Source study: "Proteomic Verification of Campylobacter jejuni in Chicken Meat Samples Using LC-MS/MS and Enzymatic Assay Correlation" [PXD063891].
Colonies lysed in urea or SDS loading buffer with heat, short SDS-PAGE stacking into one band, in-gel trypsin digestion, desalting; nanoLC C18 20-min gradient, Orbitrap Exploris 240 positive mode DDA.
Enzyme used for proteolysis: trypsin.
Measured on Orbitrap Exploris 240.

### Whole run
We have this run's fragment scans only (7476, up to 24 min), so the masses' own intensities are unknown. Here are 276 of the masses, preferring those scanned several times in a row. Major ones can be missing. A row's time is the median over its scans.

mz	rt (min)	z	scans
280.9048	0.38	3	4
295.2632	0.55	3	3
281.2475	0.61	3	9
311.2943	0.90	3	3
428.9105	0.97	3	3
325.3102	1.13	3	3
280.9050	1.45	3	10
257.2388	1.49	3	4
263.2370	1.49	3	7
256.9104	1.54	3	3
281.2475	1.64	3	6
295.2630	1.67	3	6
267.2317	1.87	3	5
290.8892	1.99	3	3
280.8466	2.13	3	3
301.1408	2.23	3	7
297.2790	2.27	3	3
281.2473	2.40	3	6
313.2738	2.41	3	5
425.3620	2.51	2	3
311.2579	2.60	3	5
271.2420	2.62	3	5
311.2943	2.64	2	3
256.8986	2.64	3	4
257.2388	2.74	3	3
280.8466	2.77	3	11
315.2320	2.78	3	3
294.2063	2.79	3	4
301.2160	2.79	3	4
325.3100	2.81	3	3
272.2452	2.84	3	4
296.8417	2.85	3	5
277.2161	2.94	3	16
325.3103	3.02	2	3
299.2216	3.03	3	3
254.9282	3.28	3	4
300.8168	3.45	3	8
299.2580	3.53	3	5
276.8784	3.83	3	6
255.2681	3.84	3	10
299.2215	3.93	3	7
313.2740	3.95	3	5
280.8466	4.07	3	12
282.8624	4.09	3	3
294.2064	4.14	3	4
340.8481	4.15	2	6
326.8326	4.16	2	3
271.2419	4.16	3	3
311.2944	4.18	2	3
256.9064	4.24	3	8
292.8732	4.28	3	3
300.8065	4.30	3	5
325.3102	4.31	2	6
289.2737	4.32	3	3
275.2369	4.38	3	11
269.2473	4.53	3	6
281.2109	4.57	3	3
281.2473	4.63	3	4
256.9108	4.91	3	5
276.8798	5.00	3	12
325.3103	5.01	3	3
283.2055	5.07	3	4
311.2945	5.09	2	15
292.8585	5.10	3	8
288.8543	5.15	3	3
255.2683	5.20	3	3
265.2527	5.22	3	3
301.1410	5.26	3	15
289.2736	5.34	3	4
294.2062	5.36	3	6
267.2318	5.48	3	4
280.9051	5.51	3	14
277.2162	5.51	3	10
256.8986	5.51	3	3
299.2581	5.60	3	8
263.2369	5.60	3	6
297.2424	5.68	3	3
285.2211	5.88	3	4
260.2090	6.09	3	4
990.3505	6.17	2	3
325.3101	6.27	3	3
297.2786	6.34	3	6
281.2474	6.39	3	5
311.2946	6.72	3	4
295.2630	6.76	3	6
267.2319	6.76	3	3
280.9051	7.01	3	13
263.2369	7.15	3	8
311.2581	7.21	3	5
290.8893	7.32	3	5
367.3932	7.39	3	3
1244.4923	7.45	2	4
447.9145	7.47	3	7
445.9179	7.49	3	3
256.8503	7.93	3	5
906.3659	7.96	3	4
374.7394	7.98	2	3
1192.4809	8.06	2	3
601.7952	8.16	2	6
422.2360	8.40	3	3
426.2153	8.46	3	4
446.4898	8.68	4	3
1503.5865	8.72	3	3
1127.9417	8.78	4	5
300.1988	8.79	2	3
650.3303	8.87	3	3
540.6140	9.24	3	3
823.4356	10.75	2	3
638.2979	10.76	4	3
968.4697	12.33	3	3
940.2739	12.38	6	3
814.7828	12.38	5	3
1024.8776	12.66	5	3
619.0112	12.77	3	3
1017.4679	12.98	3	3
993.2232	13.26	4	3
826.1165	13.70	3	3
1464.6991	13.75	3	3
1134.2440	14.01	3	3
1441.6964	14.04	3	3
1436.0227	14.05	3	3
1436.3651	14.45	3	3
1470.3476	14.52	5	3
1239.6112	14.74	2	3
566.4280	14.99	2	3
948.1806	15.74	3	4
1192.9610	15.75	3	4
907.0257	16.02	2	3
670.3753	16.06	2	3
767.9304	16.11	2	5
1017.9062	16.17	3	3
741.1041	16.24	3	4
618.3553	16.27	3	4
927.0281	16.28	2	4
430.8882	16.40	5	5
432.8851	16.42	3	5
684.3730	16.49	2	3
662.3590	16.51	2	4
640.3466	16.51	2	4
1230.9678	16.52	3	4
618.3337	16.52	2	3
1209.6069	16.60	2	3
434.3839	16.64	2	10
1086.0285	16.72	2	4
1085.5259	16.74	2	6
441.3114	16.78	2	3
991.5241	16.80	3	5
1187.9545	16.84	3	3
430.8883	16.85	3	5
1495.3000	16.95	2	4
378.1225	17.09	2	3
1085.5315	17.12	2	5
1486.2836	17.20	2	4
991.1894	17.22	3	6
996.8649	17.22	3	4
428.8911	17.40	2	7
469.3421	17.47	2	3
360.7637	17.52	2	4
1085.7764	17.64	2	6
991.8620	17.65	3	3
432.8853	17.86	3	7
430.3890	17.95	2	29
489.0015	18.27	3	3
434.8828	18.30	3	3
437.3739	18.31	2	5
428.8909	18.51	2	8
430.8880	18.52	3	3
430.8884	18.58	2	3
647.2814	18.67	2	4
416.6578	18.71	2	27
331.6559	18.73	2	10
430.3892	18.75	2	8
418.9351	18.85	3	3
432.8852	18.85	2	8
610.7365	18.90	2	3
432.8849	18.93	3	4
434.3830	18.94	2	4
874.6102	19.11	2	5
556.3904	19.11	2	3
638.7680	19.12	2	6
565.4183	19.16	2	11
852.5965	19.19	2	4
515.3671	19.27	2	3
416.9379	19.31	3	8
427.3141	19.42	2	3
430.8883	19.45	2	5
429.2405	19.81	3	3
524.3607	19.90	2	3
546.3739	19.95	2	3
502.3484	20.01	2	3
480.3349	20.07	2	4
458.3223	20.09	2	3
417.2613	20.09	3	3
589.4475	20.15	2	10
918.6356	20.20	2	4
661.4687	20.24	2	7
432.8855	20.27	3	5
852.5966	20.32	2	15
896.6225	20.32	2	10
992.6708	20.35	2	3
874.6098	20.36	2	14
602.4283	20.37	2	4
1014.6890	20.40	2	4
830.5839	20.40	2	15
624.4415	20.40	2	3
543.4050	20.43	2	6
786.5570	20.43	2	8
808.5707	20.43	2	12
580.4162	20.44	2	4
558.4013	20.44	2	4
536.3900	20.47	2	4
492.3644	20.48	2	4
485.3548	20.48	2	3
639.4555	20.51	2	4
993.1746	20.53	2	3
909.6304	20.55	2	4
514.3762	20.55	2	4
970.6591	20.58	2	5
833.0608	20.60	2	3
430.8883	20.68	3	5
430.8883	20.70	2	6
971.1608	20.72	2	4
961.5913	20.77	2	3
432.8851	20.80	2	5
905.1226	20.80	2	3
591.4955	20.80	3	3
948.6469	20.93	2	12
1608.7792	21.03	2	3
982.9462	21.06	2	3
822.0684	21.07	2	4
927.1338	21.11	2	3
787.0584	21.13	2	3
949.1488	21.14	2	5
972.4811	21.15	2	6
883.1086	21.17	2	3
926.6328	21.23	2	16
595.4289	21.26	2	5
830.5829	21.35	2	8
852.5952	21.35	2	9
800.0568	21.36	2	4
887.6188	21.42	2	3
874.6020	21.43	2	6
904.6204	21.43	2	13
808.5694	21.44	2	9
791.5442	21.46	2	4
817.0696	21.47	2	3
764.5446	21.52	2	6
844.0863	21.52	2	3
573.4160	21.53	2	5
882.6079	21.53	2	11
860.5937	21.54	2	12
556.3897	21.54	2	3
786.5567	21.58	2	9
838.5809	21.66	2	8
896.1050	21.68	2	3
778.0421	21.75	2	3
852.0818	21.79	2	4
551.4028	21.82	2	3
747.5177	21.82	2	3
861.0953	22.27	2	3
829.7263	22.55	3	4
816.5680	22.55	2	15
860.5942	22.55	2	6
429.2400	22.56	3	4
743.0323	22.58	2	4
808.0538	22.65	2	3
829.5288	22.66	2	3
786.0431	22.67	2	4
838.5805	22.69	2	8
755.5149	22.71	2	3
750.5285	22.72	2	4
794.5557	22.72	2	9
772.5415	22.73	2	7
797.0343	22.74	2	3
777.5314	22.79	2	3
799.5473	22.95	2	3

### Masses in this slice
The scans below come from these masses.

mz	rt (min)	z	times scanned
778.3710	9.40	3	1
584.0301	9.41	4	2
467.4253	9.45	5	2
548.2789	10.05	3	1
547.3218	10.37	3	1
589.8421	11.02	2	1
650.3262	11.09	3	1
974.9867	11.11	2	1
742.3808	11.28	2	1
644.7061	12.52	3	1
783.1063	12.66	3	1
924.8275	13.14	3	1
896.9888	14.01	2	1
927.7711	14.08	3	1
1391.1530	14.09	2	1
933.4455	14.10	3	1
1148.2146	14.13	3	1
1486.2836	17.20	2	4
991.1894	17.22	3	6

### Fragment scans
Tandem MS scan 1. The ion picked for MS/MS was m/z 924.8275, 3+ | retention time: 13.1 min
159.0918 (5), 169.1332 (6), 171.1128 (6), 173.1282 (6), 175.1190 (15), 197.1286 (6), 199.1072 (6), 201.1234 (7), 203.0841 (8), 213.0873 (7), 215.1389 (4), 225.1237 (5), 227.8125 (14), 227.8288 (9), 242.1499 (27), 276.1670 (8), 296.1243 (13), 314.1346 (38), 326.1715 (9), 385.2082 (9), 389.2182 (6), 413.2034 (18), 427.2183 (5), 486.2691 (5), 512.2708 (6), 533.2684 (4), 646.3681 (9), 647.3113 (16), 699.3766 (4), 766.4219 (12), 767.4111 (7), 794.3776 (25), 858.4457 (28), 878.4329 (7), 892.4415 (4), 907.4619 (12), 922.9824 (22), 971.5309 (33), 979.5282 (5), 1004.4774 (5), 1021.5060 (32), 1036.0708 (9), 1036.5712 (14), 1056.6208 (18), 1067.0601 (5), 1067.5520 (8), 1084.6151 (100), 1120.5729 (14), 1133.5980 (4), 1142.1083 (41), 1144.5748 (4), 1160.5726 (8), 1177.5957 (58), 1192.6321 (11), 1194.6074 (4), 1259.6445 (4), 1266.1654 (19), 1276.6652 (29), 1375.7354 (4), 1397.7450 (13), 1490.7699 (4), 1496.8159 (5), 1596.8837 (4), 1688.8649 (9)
Labelled peaks:
b(9)	1084.62
y(10)	1177.60
int TPD	314.13
b(8)	971.53
y(8)	1021.51
y(11)	1276.67
b(7)	858.45
int IQ	242.15
y(6)	794.38
a(9)	1056.62
int PTDV	413.20
y(5)	647.31
y(1)	175.12
y(9)	1120.57
int TPD-H2O	296.12
b(12)	1397.75
y(7)	907.46
y(15)	1688.86
b(5)	646.37
int PDL	326.17
y(10)-NH3	1160.57
y(2)	276.17
int PD	213.09
int TP-CO	171.11
int PTDVV	512.27
int IQF	389.22
int TP	199.11
b(8)++	486.27
y(8)-NH3	1004.48
int TPDL	427.22
b(13)	1496.82
y(4)	533.27
y(12)	1375.74
b(12)++	699.38
y(11)-NH3	1259.64
y(13)	1490.77
ID: RIQFTPDLLPTDVVGVNLFNQETR [firm, 99%]

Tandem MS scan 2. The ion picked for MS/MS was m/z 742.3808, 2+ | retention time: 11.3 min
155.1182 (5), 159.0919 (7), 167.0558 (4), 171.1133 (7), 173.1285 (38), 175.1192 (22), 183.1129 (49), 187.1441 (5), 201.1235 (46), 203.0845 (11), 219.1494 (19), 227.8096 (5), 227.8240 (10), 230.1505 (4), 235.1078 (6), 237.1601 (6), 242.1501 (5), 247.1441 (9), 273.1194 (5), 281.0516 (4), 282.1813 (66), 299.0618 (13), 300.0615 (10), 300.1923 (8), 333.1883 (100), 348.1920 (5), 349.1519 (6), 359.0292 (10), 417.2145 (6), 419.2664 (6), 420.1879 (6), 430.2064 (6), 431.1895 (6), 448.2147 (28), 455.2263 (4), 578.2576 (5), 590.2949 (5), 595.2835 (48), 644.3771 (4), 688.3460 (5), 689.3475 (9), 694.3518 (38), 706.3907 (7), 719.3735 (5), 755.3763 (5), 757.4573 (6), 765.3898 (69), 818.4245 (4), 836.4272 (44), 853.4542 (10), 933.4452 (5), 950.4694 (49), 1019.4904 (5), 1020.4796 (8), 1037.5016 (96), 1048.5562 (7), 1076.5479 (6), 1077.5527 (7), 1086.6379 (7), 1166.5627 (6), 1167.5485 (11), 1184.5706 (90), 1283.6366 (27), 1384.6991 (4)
Labelled peaks:
y(3)	333.19
y(10)	1037.50
y(11)	1184.57
y(7)	765.39
b(3)-H2O	282.18
b(2)-H2O	183.11
y(9)	950.47
y(5)	595.28
b(2)	201.12
y(8)	836.43
a(2)	173.13
y(6)	694.35
y(4)	448.21
y(12)	1283.64
y(1)	175.12
int VF-CO	219.15
y(11)-NH3	1167.55
int VF	247.14
y(10)-NH3	1020.48
b(3)	300.19
int AV	171.11
int FSN	349.15
int FS	235.11
y(11)-H2O	1166.56
y(4)-NH3	431.19
int FSNA	420.19
y(4)-H2O	430.21
b(7)	719.37
int AAV	242.15
y(9)-NH3	933.45
y(5)-NH3	578.26
y(10)-H2O	1019.49
int SNA	273.12
int TVF	348.19
y(13)	1384.70
ID: VTVFSNAAVFDGTR [firm, 99%]

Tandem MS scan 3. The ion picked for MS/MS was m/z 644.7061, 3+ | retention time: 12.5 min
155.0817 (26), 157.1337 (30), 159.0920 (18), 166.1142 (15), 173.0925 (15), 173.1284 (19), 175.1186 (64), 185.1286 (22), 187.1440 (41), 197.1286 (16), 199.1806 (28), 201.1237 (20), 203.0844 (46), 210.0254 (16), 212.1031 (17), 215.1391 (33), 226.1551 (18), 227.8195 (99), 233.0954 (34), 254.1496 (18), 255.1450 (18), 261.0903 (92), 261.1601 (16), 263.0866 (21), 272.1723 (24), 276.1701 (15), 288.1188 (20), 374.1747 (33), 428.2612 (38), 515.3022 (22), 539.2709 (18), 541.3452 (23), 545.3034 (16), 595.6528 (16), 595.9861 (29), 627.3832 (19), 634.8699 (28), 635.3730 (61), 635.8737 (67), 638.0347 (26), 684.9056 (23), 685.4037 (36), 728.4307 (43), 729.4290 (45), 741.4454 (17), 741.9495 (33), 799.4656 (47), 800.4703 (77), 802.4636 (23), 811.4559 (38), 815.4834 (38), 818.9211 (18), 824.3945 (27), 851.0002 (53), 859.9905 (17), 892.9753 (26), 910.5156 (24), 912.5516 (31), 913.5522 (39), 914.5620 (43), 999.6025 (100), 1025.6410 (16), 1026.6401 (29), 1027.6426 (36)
Labelled peaks:
y(9)	999.60
y(1)	175.12
a(2)	187.14
y(4)	428.26
b(2)	215.14
y(2)	272.17
y(5)	541.35
y(2)-NH3	255.15
b(2)-H2O	197.13
ID: LTDALGSFKPTFILGVPR [good, 85%]

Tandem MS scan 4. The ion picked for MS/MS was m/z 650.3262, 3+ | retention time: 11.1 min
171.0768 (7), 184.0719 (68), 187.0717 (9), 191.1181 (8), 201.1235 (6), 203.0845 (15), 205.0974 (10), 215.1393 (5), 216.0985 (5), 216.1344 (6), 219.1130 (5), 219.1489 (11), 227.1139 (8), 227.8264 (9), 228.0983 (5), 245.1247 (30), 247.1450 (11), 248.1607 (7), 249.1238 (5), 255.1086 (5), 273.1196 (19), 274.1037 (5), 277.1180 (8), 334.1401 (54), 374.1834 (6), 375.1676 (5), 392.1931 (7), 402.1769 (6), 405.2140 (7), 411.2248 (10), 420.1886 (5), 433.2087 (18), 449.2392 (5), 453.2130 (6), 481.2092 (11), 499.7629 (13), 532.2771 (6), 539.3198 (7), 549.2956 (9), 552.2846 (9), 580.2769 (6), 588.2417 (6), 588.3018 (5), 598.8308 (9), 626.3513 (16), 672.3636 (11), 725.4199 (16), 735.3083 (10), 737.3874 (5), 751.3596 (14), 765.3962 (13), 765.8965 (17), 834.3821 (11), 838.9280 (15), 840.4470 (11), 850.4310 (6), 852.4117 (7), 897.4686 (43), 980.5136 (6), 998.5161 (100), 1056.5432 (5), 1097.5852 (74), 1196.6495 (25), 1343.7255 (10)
Labelled peaks:
y(9)	998.52
y(10)	1097.59
b(3)-H2O	184.07
int FGE	334.14
y(8)	897.47
a(4)	245.12
y(11)	1196.65
b(4)	273.12
int GEFV	433.21
y(14)++ iso1	765.90
y(6)	725.42
y(5)	626.35
y(15)++	838.93
y(14)++	765.40
y(9)++	499.76
b(9)-H2O	834.38
int FV-CO	219.15
y(7)	840.45
int FGEF	481.21
int FV	247.15
y(12)++	672.36
int FG	205.10
y(3)	411.22
b(8)-H2O	735.31
y(12)	1343.73
y(10)++	549.30
int GE	187.07
y(11)++	598.83
int EF	277.12
int AF-CO	191.12
y(2)	248.16
y(4)	539.32
a(5)	392.19
b(7)-H2O	588.24
int VT	201.12
b(5)-H2O	402.18
y(9)-H2O	980.51
int SK	216.13
y(8)++	449.24
int AF	219.11
int EF-CO	249.12
b(5)	420.19
b(4)-H2O	255.11
int TGD	274.10
int SGA	216.10
ID: GSGAFGEFVVTGDVSKYTK [firm, 99%]

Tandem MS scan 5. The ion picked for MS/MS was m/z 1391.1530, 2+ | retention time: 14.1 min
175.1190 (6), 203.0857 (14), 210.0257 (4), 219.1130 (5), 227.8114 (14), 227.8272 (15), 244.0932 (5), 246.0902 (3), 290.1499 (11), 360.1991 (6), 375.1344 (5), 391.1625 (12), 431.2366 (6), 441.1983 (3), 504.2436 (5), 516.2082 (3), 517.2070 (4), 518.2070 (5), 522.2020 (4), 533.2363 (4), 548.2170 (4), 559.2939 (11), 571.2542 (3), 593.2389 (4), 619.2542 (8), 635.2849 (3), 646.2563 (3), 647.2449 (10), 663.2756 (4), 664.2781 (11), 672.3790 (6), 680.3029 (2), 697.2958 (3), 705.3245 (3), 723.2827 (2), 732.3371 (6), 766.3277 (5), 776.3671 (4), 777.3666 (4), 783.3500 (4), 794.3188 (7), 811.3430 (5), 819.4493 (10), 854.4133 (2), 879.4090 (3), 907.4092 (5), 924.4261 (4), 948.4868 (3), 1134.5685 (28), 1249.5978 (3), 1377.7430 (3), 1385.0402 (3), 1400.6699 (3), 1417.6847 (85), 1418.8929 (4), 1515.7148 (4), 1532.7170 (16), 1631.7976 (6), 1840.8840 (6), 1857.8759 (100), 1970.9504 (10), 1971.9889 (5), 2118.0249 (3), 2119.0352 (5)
Labelled peaks:
y(16)	1857.88
y(12)	1417.68
y(9)	1134.57
b(14)	1532.72
int AM	203.09
int NEF	391.16
y(5)	559.29
b(6)	664.28
b(3)	290.15
y(17)	1970.95
y(7)	819.45
b(6)-NH3	647.24
b(7)-NH3	794.32
y(14)	1631.80
y(4)	431.24
y(6)	672.38
y(3)	360.20
y(1)	175.12
b(8)-NH3	907.41
b(7)	811.34
b(5)-NH3	518.21
int MNE	375.13
int NE	244.09
b(2)	219.11
y(18) iso1	2119.04
int NEFI	504.24
a(7)	783.35
int MNEF	522.20
b(8)	924.43
y(12)-NH3	1400.67
b(11)	1249.60
y(18)	2118.02
int MN	246.09
int PEVD	441.20
y(8)	948.49
ID: FAAMNEFIPEVDPADWEFIQAGQR [firm, 99%]

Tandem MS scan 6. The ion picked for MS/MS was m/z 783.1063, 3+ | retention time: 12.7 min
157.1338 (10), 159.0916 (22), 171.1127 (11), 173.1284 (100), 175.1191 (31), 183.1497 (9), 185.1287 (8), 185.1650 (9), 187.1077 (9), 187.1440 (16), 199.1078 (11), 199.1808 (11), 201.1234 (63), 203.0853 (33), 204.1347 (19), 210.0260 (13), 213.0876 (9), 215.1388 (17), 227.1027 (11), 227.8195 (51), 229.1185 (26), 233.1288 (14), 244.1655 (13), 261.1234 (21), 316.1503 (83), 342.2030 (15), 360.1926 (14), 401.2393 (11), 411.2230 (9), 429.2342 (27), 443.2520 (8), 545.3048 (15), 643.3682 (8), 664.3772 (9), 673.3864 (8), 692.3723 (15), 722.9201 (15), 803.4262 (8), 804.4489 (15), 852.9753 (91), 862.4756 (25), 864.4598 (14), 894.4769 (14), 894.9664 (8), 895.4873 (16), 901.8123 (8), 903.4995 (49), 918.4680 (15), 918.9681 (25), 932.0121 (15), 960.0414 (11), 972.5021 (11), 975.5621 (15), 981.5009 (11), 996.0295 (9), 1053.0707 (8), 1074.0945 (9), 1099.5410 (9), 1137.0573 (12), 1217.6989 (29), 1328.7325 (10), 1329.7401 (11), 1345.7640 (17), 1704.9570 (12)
Labelled peaks:
a(2)	173.13
y(18)++	852.98
b(3)	316.15
b(2)	201.12
y(14)	1217.70
b(4)	429.23
int ID	229.12
y(10)	862.48
int PY	261.12
y(2)	204.13
y(15)	1345.76
int LT	215.14
int LT-CO	187.14
int IDL	342.20
y(17)++	804.45
y(7)	545.30
y(11)	975.56
y(16)++	722.92
y(8)	692.37
int PYV	360.19
int PY-CO	233.13
y(18)	1704.96
int IG	171.11
a(4)	401.24
y(15)-NH3 iso1	1329.74
int TP	199.11
y(20)++	960.04
y(15)-NH3	1328.73
b(4)-H2O	411.22
y(22)++	1074.09
y(2)-NH3	187.11
b(6)	643.37
int DLLT	443.25
y(15)++	673.39
ID: SIDLLTPYVQGGKIGLFGGAGVGK [firm, 99%]

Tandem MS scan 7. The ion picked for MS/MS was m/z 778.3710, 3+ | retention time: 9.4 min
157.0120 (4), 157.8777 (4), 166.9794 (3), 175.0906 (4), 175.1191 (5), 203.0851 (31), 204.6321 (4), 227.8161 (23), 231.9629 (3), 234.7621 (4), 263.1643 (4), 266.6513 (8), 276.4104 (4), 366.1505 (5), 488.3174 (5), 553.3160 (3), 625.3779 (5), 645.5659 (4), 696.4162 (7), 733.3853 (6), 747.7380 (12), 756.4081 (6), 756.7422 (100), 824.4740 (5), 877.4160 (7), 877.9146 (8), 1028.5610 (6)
Labelled peaks:
b(2)	203.09
y(15)++ iso1	877.91
y(6)	696.42
y(15)++	877.42
y(9)	1028.56
y(5)	625.38
y(4)	488.32
y(1)	175.12
b(3)	366.15
y(7)	824.47
a(2)	175.09
ID: MAYTLHKDDDDFGQAHTLVR [good, 90%]

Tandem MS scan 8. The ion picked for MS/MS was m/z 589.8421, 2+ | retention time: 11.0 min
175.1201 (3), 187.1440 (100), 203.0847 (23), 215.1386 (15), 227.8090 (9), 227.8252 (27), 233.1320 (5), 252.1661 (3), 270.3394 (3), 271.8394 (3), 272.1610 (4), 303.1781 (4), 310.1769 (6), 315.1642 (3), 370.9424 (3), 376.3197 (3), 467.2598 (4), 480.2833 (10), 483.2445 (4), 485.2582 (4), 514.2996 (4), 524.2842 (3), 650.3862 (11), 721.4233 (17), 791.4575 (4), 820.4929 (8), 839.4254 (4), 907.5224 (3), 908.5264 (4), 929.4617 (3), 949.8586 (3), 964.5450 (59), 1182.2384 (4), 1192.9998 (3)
Labelled peaks:
a(2)	187.14
y(10)	964.55
y(7)	721.42
b(2)	215.14
y(6)	650.39
y(4)	480.28
y(8)	820.49
y(2)	310.18
y(9) iso1	908.53
b(3)	272.16
y(9)	907.52
int GSVA	315.16
ID: TIGSVAGLGLYK [firm, 99%]

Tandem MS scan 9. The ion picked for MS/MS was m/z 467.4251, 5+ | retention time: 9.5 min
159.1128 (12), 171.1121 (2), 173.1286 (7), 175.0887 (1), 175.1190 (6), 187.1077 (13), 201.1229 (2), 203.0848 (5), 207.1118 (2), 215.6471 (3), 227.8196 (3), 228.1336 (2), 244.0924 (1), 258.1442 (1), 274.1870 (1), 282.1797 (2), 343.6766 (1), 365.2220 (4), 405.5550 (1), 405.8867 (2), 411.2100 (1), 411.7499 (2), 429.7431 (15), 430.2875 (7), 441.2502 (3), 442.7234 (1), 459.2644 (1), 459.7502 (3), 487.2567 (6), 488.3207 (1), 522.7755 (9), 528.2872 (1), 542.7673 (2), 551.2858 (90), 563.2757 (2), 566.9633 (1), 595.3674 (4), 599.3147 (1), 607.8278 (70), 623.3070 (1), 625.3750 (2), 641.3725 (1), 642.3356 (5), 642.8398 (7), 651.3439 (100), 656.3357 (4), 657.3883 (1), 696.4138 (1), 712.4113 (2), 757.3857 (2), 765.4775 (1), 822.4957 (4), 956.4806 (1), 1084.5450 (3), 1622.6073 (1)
The same neutral mass as scan 7, in a different charge state and at about the same time. The peaks in common include scan 7's b(2), y(1), y(4), y(5) and y(6).
Labelled peaks:
y(1)	175.12
b(2)	203.08
y(8)++	441.25
y(5)	625.38
y(2)	274.19
a(2)	175.09
y(4)	488.32
y(6)	696.41
ID: MAYTLHKDDDDFGQAHTLVR [good, 90%]

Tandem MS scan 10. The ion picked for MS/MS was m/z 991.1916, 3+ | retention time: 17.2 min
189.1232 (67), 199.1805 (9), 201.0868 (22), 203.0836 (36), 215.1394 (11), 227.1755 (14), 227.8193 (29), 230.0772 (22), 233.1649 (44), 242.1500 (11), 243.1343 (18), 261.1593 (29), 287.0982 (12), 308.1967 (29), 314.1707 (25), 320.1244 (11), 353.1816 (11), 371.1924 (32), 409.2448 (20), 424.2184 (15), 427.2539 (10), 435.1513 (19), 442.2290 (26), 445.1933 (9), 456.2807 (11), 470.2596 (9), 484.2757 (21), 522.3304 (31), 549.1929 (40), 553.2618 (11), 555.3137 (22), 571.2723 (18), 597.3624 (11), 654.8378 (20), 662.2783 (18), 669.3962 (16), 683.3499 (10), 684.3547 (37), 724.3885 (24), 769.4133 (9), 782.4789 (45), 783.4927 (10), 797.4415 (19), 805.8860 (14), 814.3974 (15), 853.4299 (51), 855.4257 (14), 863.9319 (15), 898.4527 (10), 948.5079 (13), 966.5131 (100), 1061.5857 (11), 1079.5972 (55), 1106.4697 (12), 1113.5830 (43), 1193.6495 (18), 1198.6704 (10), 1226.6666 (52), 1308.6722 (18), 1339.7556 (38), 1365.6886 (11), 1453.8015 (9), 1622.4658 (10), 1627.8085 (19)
Labelled peaks:
y(2)	189.12
b(11)	1226.67
b(7)	782.48
a(2)	233.16
b(10)	1113.58
b(12)	1339.76
int IEAG	371.19
int PPLTI	522.33
b(2)	261.16
int LPP	308.20
int IEA	314.17
y(5)-H2O	484.28
int PPLT	409.24
int DGFD	435.15
b(6)	669.40
int NDG	287.10
int DGF	320.12
y(6)-H2O	597.36
int AGL	242.15
a(11)	1198.67
int LAEI	427.25
int ISDE	445.19
int ELLN	470.26
b(13)	1453.80
ID: FLPPLTISDELLNDGFDVIEAGLAEILG [good, 90%]

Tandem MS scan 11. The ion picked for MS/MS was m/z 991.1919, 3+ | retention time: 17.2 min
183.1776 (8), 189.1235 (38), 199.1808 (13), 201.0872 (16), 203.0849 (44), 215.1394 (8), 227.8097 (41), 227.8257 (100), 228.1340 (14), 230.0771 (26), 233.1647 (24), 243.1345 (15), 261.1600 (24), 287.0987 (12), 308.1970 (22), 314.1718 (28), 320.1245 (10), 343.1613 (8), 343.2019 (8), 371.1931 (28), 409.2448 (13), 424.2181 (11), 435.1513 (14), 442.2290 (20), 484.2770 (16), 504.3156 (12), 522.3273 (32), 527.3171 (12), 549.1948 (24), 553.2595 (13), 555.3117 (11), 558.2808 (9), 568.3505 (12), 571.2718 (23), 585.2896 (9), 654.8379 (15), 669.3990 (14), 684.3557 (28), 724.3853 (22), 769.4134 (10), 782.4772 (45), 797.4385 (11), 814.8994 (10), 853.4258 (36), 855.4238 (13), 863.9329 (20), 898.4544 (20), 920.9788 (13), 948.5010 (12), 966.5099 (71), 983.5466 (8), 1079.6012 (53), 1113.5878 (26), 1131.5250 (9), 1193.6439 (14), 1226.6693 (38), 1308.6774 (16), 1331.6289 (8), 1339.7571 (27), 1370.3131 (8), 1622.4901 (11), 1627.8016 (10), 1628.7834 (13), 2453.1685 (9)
Same precursor as scan 10 and at about the same time. The peaks in common include that scan's b(2), b(6), b(7), b(10), b(11), b(12) and y(2).
Labelled peaks:
b(7)	782.48
y(2)	189.12
b(11)	1226.67
int PPLTI	522.33
int IEAG	371.19
int IEA	314.17
b(12)	1339.76
b(10)	1113.59
a(2)	233.16
b(2)	261.16
int LPP	308.20
y(5)-H2O	484.28
b(6)	669.40
int DGFD	435.15
int PPLT	409.24
b(5)	568.35
int NDG	287.10
int DGF	320.12
int LND	343.16
ID: FLPPLTISDELLNDGFDVIEAGLAEILG [good, 90%]

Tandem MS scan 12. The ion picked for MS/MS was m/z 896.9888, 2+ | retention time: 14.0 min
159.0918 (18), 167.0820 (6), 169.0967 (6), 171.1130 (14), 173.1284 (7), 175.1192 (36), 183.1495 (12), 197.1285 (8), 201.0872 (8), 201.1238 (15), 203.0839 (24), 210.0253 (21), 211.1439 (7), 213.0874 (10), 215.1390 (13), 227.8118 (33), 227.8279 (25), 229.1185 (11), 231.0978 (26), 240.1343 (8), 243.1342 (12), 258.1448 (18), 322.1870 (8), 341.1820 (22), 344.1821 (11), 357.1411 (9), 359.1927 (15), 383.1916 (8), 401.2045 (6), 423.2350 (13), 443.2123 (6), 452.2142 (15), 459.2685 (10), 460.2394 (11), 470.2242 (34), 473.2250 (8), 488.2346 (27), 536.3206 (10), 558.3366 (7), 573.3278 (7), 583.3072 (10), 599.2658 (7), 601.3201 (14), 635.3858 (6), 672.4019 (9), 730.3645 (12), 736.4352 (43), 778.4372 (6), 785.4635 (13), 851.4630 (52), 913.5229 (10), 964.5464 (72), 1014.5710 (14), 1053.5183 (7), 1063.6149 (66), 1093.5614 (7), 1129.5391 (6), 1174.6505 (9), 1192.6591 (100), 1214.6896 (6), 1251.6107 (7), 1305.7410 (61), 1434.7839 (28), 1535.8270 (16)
Labelled peaks:
y(10)	1192.66
y(8)	964.55
y(9)	1063.61
y(11)	1305.74
y(7)	851.46
y(6)	736.44
y(1)	175.12
b(5)-H2O	470.22
y(12)	1434.78
b(5)	488.23
int TE	231.10
b(4)-H2O	341.18
b(3)	258.14
y(13)	1535.83
int TV	201.12
b(4)	359.19
int GI	171.11
b(6)	601.32
int IT	215.14
y(3)	423.24
b(7)	730.36
int EI	243.13
int ITE	344.18
int EV	229.12
a(5)	460.24
y(4)	536.32
b(6)-H2O	583.31
int TE-H2O	213.09
y(10)-H2O	1174.65
int TEIE	473.23
int IT-H2O	197.13
y(2)	322.19
b(3)-H2O	240.13
a(6)	573.33
int TV-CO	173.13
y(5)	635.39
int GITE	401.20
ID: SGITEIEVIDTVITFR [firm, 99%]

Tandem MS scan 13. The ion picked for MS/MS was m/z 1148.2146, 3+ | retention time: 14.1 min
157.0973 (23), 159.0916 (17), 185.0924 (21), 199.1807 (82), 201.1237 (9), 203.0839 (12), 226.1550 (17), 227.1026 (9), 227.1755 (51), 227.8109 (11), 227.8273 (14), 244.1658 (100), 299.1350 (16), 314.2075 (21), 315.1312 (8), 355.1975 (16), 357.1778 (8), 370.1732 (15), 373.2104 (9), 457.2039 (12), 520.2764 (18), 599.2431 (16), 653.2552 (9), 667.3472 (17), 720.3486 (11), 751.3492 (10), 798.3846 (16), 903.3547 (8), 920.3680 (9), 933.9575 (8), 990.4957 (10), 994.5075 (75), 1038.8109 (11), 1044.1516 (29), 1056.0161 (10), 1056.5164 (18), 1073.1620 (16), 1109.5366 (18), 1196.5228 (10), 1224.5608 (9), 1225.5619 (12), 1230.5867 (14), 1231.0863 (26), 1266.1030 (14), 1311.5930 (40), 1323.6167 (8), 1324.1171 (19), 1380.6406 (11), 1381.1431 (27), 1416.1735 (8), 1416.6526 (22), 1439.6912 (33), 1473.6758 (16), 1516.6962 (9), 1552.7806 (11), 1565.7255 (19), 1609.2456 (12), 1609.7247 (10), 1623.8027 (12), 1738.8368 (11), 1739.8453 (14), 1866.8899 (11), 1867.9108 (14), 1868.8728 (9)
Labelled peaks:
y(2)	244.17
a(2)	199.18
y(8)	994.51
b(2)	227.18
y(11)	1311.59
y(12)	1439.69
y(23)++ iso1	1381.14
y(20)++ iso1	1231.09
int SP-CO	157.10
int SP	185.09
b(3)	314.21
y(22)++ iso1	1324.12
y(9)	1109.54
y(4)	520.28
y(18)++ iso1	1056.52
Imm-W	159.09
y(5)	667.35
y(2)-H2O	226.16
y(3)-H2O	355.20
y(6)	798.38
int PSN	299.14
int PSNAND	599.24
int PSNA	370.17
y(20)++	1230.59
y(21)++	1266.10
y(15) iso1	1739.85
y(14)	1623.80
y(10) iso1	1225.56
y(13)	1552.78
y(16)	1866.89
y(23)++	1380.64
y(12)++	720.35
y(15)	1738.84
y(17)++	990.50
int PVMFFE	751.35
y(18)++	1056.02
int IS	201.12
int EP	227.10
y(10)	1224.56
y(26)++	1516.70
y(3)	373.21
y(22)++	1323.62
int IQD	357.18
y(16)++	933.96
int QDA	315.13
ID: LISPSNANDAYWMIQDAIKSDDPVMFFEPK [firm, 99%]

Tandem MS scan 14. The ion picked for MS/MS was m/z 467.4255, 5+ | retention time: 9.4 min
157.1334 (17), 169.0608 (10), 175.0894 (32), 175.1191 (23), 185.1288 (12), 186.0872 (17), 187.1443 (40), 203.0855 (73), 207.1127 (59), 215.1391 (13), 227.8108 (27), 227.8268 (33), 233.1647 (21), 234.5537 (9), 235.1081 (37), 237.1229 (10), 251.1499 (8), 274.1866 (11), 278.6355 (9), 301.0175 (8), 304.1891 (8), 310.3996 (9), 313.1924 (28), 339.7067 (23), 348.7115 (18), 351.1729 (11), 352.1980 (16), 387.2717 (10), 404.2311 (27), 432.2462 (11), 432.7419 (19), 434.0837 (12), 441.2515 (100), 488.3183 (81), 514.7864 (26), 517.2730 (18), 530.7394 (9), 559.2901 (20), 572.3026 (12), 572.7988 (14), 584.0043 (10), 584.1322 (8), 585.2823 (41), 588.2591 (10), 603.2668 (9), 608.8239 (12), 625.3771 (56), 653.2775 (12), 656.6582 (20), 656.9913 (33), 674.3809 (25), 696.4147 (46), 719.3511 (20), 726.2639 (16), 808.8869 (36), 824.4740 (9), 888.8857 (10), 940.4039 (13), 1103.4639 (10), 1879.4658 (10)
The same neutral mass as scan 7, at another charge and at about the same time. Recurring here: that scan's b(2), y(1), y(4), y(5), y(6) and y(7).
Labelled peaks:
y(8)++	441.25
y(4)	488.32
b(2)	203.09
int AY-CO	207.11
y(5)	625.38
y(6)	696.41
y(15)+++	585.28
int TL-CO	187.14
int AY	235.11
y(14)++	808.89
y(17)+++ iso1	656.99
a(2)	175.09
y(5)++	313.19
y(7)-NH3++	404.23
y(9)++	514.79
y(1)	175.12
y(6)-H2O++	339.71
y(17)+++	656.66
y(8)-NH3++	432.74
y(6)++	348.71
int GQ	186.09
int TLH	352.20
y(10)++ iso1	572.80
int TL	215.14
b(11)++	653.28
y(10)++	572.30
y(8)-H2O++	432.25
y(2)	274.19
y(3)	387.27
y(7)	824.47
y(5)-H2O++	304.19
int LH	251.15
ID: MAYTLHKDDDDFGQAHTLVR [firm, 99%]

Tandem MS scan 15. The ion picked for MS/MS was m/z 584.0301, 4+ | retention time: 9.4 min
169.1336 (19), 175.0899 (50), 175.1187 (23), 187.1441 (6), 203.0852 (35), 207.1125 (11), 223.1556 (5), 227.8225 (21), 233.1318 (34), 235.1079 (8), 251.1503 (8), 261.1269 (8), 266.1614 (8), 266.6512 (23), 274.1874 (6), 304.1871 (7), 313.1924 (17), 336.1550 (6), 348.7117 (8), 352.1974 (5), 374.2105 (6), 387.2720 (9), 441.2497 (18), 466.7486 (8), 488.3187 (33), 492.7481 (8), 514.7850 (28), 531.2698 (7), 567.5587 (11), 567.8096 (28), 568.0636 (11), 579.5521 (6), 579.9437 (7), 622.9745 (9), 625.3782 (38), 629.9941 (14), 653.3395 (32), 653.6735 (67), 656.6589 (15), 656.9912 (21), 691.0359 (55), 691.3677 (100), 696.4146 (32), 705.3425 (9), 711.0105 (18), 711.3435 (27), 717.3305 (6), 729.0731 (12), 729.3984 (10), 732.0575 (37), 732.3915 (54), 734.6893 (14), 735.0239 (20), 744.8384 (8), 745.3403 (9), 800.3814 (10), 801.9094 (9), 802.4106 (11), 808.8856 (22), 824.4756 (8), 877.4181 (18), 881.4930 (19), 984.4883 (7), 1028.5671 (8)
The same neutral mass as scan 7, at another charge and at about the same time. Shared peaks include scan 7's b(2), y(1), y(4), y(5), y(6), y(7), y(9) and y(15)++.
Labelled peaks:
a(2)	175.09
y(5)	625.38
b(2)	203.09
y(4)	488.32
y(6)	696.41
y(9)++	514.79
y(18)+++ iso1	711.34
y(1)	175.12
y(14)++	808.89
y(17)+++ iso1	656.99
y(19)+++ iso1	735.02
y(8)	881.49
y(18)+++	711.01
y(8)++	441.25
y(15)++	877.42
y(5)++	313.19
y(17)+++	656.66
y(19)+++	734.69
y(16)+++	622.97
y(3)	387.27
y(13)++ iso1	745.34
y(7)	824.48
y(6)++	348.71
y(9)	1028.57
y(17)++++	492.75
y(13)++	744.84
y(5)-H2O++	304.19
y(17)++	984.49
int AYT	336.16
y(2)	274.19
int TLH	352.20
ID: MAYTLHKDDDDFGQAHTLVR [firm, 99%]

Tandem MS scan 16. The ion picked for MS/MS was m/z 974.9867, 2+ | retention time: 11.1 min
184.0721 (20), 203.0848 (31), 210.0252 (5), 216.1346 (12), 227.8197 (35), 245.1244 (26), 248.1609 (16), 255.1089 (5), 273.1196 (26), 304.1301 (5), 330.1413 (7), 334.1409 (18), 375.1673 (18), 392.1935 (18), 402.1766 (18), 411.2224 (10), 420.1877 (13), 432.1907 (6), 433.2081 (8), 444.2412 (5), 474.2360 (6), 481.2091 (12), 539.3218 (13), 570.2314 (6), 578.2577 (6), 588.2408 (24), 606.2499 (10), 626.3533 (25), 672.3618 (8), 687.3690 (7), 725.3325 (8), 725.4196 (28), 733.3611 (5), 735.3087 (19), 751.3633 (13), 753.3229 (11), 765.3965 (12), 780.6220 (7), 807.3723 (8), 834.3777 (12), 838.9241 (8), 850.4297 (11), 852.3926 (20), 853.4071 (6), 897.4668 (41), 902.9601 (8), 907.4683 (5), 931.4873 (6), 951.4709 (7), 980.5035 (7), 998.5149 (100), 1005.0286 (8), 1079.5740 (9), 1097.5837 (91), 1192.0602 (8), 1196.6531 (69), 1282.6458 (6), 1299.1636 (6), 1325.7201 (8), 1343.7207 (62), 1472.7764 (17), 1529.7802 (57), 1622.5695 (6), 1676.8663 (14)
Same neutral mass as scan 4, in a different charge state and at about the same time. Recurring here: that scan's y(8), y(9), y(10), y(11), y(12), y(12)++, y(14)++ and y(15)++.
Labelled peaks:
y(9)	998.51
y(10)	1097.58
y(11)	1196.65
y(12)	1343.72
y(14)	1529.78
y(8)	897.47
y(6)	725.42
b(4)	273.12
a(4)	245.12
y(5)	626.35
b(7)-H2O	588.24
b(9)	852.39
b(3)-H2O	184.07
b(8)-H2O	735.31
int FGE	334.14
a(5)	392.19
b(5)-H2O	402.18
y(13)	1472.78
y(2)	248.16
y(15)	1676.87
y(4)	539.32
b(5)	420.19
int SK	216.13
y(14)++	765.40
int FGEF	481.21
b(9)-H2O	834.38
b(8)	753.32
y(3)	411.22
b(7)	606.25
y(10)-H2O	1079.57
int GEFV	433.21
y(12)++	672.36
y(12)-H2O	1325.72
y(15)++	838.92
y(17)++	902.96
b(10)	951.47
y(9)-H2O	980.50
a(7)	578.26
b(4)-H2O	255.11
ID: GSGAFGEFVVTGDVSKYTK [firm, 99%]

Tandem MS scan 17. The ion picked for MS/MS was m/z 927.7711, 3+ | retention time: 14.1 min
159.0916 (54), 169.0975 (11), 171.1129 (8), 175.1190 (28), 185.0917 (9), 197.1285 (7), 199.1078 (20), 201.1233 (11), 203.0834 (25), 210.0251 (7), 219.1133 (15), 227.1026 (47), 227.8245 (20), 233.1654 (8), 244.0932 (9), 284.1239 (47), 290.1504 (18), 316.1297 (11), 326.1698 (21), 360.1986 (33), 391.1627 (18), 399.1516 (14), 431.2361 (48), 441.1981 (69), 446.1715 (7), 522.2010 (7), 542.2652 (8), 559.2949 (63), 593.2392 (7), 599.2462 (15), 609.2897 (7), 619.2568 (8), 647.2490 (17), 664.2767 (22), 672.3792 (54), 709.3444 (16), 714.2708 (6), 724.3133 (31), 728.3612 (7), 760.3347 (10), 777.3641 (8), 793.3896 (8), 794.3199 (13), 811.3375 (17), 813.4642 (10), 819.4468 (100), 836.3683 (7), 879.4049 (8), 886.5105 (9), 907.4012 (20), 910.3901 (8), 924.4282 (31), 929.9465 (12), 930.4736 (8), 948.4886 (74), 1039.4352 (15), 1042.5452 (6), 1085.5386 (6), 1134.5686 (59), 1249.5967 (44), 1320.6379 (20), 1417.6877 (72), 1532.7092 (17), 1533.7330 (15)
The same neutral mass as scan 5, in a different charge state and at about the same time. Shared peaks include scan 5's y(3), y(4), y(5), y(6), y(7), y(8), y(9) and y(12).
Labelled peaks:
y(7)	819.45
y(8)	948.49
y(12)	1417.69
int PEVD	441.20
y(5)	559.29
y(9)	1134.57
Imm-W	159.09
y(6)	672.38
y(4)	431.24
int PE	227.10
int DPA	284.12
b(11)	1249.60
y(3)	360.20
b(8)	924.43
y(1)	175.12
int AM	203.08
b(6)	664.28
int PEV	326.17
y(11)	1320.64
b(8)-NH3	907.40
int PE-CO	199.11
int NEF	391.16
b(3)	290.15
b(6)-NH3	647.25
b(14)	1532.71
b(7)	811.34
y(12)++	709.34
int PADWE	599.25
b(2)	219.11
int DPAD	399.15
b(7)-NH3	794.32
int WE	316.13
int PA	169.10
int NE	244.09
y(8)-H2O	930.47
y(5)-NH3	542.27
int AMNE	446.17
int MNEF	522.20
int PEVDPA	609.29
ID: FAAMNEFIPEVDPADWEFIQAGQR [firm, 99%]

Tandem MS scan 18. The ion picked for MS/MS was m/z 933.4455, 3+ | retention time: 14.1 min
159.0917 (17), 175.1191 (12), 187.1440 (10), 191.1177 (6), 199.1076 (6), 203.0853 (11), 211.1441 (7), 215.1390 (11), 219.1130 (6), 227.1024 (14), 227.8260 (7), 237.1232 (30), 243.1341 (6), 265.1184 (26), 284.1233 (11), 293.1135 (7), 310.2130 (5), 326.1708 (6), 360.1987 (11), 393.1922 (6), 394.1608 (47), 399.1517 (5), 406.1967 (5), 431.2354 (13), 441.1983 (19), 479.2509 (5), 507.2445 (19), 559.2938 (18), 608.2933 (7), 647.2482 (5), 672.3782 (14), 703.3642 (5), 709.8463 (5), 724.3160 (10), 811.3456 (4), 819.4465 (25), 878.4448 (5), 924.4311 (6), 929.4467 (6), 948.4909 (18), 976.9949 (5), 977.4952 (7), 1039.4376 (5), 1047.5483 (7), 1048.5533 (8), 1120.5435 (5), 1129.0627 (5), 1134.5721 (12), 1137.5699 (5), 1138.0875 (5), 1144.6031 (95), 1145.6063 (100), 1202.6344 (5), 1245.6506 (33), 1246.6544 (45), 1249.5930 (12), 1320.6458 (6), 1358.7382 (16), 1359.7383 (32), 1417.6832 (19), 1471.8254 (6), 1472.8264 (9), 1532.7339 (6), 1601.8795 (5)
Labelled peaks:
y(7)	819.45
y(12)	1417.68
int EVDP	441.20
y(5)	559.29
y(8)	948.49
Imm-W	159.09
y(6)	672.38
y(4)	431.24
y(1)	175.12
y(10)	1249.59
y(9)	1134.57
y(3)	360.20
int DPA	284.12
b(8)	924.43
a(2)	191.12
y(11)	1320.65
y(13)	1532.73
b(2)	219.11
int DPAD	399.15
b(6)-NH3	647.25
b(7)	811.35
ID: FAAMNEFIP[+15.9949]EVDPADWEFIQAGQR isolated at M+1 [tentative, 60%] or FAAM[+15.9949]NEFIPEVDPADWEFIQAGQR isolated at M+1 [speculative, 35%]
These differ only in where the modification sits.

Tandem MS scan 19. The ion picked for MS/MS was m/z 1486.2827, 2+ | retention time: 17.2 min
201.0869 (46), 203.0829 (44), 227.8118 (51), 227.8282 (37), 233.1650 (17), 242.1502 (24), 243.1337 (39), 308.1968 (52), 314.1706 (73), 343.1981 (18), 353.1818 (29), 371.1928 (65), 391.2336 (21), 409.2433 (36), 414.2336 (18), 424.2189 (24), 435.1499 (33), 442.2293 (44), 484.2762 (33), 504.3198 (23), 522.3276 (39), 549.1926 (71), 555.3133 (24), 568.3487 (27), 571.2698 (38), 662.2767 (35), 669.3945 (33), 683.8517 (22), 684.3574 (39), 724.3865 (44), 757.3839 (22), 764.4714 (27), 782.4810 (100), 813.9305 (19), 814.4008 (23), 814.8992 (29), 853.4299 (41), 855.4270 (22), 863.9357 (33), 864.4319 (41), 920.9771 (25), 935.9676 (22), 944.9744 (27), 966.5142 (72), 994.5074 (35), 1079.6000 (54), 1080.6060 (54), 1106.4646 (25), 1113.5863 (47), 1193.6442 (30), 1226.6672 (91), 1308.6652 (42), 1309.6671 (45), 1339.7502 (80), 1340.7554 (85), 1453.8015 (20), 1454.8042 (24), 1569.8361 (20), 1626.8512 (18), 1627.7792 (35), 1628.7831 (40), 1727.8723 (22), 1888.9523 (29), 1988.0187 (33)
Same neutral mass as scan 10, at another charge and at about the same time. Shared peaks include that scan's b(6), b(7), b(10), b(11), b(12) and b(13).
Labelled peaks:
b(7)	782.48
b(11)	1226.67
b(12) iso1	1340.76
b(12)	1339.75
int IEA	314.17
int IEAG	371.19
int LPP	308.20
b(10)	1113.59
int PPLTI	522.33
int PPLT	409.24
y(5)-H2O	484.28
b(6)	669.39
y(19)	1988.02
int DGFD	435.15
b(5)	568.35
b(7)-H2O	764.47
int AGL	242.15
b(13) iso1	1454.80
y(17)-H2O	1727.87
b(13)	1453.80
a(2)	233.17
ID: FLPPLTISDELLNDGFDVIEAGLAEILG [good, 90%]

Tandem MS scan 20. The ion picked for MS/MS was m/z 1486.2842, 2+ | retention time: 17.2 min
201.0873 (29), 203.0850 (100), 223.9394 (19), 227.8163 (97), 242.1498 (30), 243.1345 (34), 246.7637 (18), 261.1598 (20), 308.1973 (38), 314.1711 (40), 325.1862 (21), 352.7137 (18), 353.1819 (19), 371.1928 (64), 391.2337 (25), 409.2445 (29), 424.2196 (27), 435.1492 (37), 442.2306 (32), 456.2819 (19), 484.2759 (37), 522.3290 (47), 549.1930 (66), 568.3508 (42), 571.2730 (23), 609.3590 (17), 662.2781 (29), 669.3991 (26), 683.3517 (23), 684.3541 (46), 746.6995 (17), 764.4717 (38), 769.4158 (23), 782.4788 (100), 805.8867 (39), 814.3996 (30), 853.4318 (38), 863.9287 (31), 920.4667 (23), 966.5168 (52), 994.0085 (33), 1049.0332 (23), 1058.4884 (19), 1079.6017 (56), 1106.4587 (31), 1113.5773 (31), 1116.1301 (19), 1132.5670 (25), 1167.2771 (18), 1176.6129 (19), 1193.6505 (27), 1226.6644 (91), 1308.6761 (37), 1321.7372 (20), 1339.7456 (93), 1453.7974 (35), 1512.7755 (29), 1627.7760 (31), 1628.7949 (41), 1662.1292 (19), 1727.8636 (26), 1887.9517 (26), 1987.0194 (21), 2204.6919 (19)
Same neutral mass as scan 11, in a different charge state and at about the same time. Shared peaks include that scan's b(2), b(5), b(6), b(7), b(10), b(11) and b(12).
Labelled peaks:
b(7)	782.48
b(12)	1339.75
b(11)	1226.66
int IEAG	371.19
b(9)-H2O	966.52
int PPLTI	522.33
b(5)	568.35
int IEA	314.17
b(7)-H2O	764.47
int LPP	308.20
y(5)-H2O	484.28
int DGFD	435.15
b(13)	1453.80
b(10)	1113.58
int AGL	242.15
int PPLT	409.24
b(6)	669.40
b(17)	1887.95
y(17)-H2O	1727.86
b(18)	1987.02
b(12)-H2O	1321.74
b(2)	261.16
int PPLTIS	609.36
ID: FLPPLTISDELLNDGFDVIEAGLAEILG [good, 90%]

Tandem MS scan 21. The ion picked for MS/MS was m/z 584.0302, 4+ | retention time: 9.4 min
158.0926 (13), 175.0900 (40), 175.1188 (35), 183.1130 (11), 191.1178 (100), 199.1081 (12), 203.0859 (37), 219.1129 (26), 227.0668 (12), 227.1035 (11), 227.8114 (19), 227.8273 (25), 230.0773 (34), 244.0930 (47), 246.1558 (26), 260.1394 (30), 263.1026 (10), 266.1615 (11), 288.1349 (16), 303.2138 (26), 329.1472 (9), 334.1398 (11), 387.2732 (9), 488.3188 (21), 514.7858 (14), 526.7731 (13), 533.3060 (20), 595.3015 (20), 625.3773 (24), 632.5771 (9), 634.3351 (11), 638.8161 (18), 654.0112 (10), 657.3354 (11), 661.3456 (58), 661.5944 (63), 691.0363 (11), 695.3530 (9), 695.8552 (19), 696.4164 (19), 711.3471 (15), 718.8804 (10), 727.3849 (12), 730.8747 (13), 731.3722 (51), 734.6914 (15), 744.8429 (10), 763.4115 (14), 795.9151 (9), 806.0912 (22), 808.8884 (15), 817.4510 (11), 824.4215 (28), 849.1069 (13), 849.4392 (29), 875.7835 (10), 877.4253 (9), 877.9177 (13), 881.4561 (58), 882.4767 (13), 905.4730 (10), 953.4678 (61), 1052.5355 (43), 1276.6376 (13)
The same precursor as scan 15 and at about the same time. Recurring here: scan 15's y(4), y(5), y(6), y(9)++, y(13)++, y(14)++, y(15)++ and y(19)+++.
Labelled peaks:
a(2)	175.09
b(2)	203.09
y(1)	175.12
y(5)	625.38
y(4)	488.32
y(6)	696.42
y(14)++	808.89
y(19)+++	734.69
y(9)++	514.79
y(1)-NH3	158.09
y(13)++	744.84
y(3)	387.27
y(15)++	877.43
ID: MAYTLHKDDDDFGQAHTLVR [firm, 99%]

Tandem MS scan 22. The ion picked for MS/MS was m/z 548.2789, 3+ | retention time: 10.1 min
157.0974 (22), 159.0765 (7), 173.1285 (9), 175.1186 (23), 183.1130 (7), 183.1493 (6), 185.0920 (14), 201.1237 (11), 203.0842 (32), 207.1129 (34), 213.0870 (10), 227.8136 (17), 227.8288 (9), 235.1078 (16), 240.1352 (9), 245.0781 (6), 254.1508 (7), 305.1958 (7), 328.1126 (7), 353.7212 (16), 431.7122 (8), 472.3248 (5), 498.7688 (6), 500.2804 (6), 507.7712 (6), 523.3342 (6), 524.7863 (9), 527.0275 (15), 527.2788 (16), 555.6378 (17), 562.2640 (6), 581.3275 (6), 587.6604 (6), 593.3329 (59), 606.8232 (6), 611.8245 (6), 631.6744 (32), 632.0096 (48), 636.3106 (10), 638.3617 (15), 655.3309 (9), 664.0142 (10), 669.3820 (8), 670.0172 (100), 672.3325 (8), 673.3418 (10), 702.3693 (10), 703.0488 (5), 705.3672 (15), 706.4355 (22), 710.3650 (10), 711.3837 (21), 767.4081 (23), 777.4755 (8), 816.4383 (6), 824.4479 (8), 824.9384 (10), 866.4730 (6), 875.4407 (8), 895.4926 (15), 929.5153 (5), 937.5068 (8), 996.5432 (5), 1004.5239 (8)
Labelled peaks:
a(2)	207.11
b(2)	235.11
y(12)++	655.33
y(6)	672.33
y(9)	1004.52
ID: AYVSAFGFKGPDQQK [good, 85%]

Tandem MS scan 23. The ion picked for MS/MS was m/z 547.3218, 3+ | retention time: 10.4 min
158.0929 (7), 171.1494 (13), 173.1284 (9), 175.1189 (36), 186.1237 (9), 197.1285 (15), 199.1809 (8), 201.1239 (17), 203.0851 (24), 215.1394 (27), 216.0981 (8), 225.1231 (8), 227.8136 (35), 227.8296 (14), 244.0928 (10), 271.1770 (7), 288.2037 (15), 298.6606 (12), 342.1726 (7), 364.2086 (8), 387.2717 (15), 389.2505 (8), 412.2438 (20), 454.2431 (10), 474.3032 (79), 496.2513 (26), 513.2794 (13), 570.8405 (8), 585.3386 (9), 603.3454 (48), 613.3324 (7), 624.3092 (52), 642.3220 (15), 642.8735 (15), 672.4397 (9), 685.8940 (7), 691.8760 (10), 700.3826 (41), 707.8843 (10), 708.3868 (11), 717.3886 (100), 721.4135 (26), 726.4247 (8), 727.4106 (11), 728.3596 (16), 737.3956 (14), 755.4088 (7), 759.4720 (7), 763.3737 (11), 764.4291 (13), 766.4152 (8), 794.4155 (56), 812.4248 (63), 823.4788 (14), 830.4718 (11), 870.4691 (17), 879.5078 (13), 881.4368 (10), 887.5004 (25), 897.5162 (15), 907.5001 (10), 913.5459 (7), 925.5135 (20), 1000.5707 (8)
Labelled peaks:
y(1)	175.12
y(14)++	721.41
a(2)	171.15
y(3)-H2O++	186.12
y(3)	389.25
y(9)	1000.57
y(13)++	685.89
y(1)-NH3	158.09
ID: VVAAVSISGPVDRLTR [good, 90%]

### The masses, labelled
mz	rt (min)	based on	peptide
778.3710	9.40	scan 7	MAYTLHKDDDDFGQAHTLVR
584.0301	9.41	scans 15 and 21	MAYTLHKDDDDFGQAHTLVR
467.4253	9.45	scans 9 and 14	MAYTLHKDDDDFGQAHTLVR
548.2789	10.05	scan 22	AYVSAFGFKGPDQQK
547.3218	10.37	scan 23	VVAAVSISGPVDRLTR
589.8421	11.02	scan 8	TIGSVAGLGLYK
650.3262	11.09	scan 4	GSGAFGEFVVTGDVSKYTK
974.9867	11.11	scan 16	GSGAFGEFVVTGDVSKYTK
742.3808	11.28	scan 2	VTVFSNAAVFDGTR
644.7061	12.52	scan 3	LTDALGSFKPTFILGVPR
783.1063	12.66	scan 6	SIDLLTPYVQGGKIGLFGGAGVGK
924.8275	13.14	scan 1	RIQFTPDLLPTDVVGVNLFNQETR
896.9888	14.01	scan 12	SGITEIEVIDTVITFR
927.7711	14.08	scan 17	FAAMNEFIPEVDPADWEFIQAGQR
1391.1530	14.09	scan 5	FAAMNEFIPEVDPADWEFIQAGQR
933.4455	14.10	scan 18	FAAMNEFIP[+15.9949]EVDPADWEFIQAGQR isolated at M+1 (site uncertain)
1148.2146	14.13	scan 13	LISPSNANDAYWMIQDAIKSDDPVMFFEPK
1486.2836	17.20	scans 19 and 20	FLPPLTISDELLNDGFDVIEAGLAEILG
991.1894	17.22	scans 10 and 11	FLPPLTISDELLNDGFDVIEAGLAEILG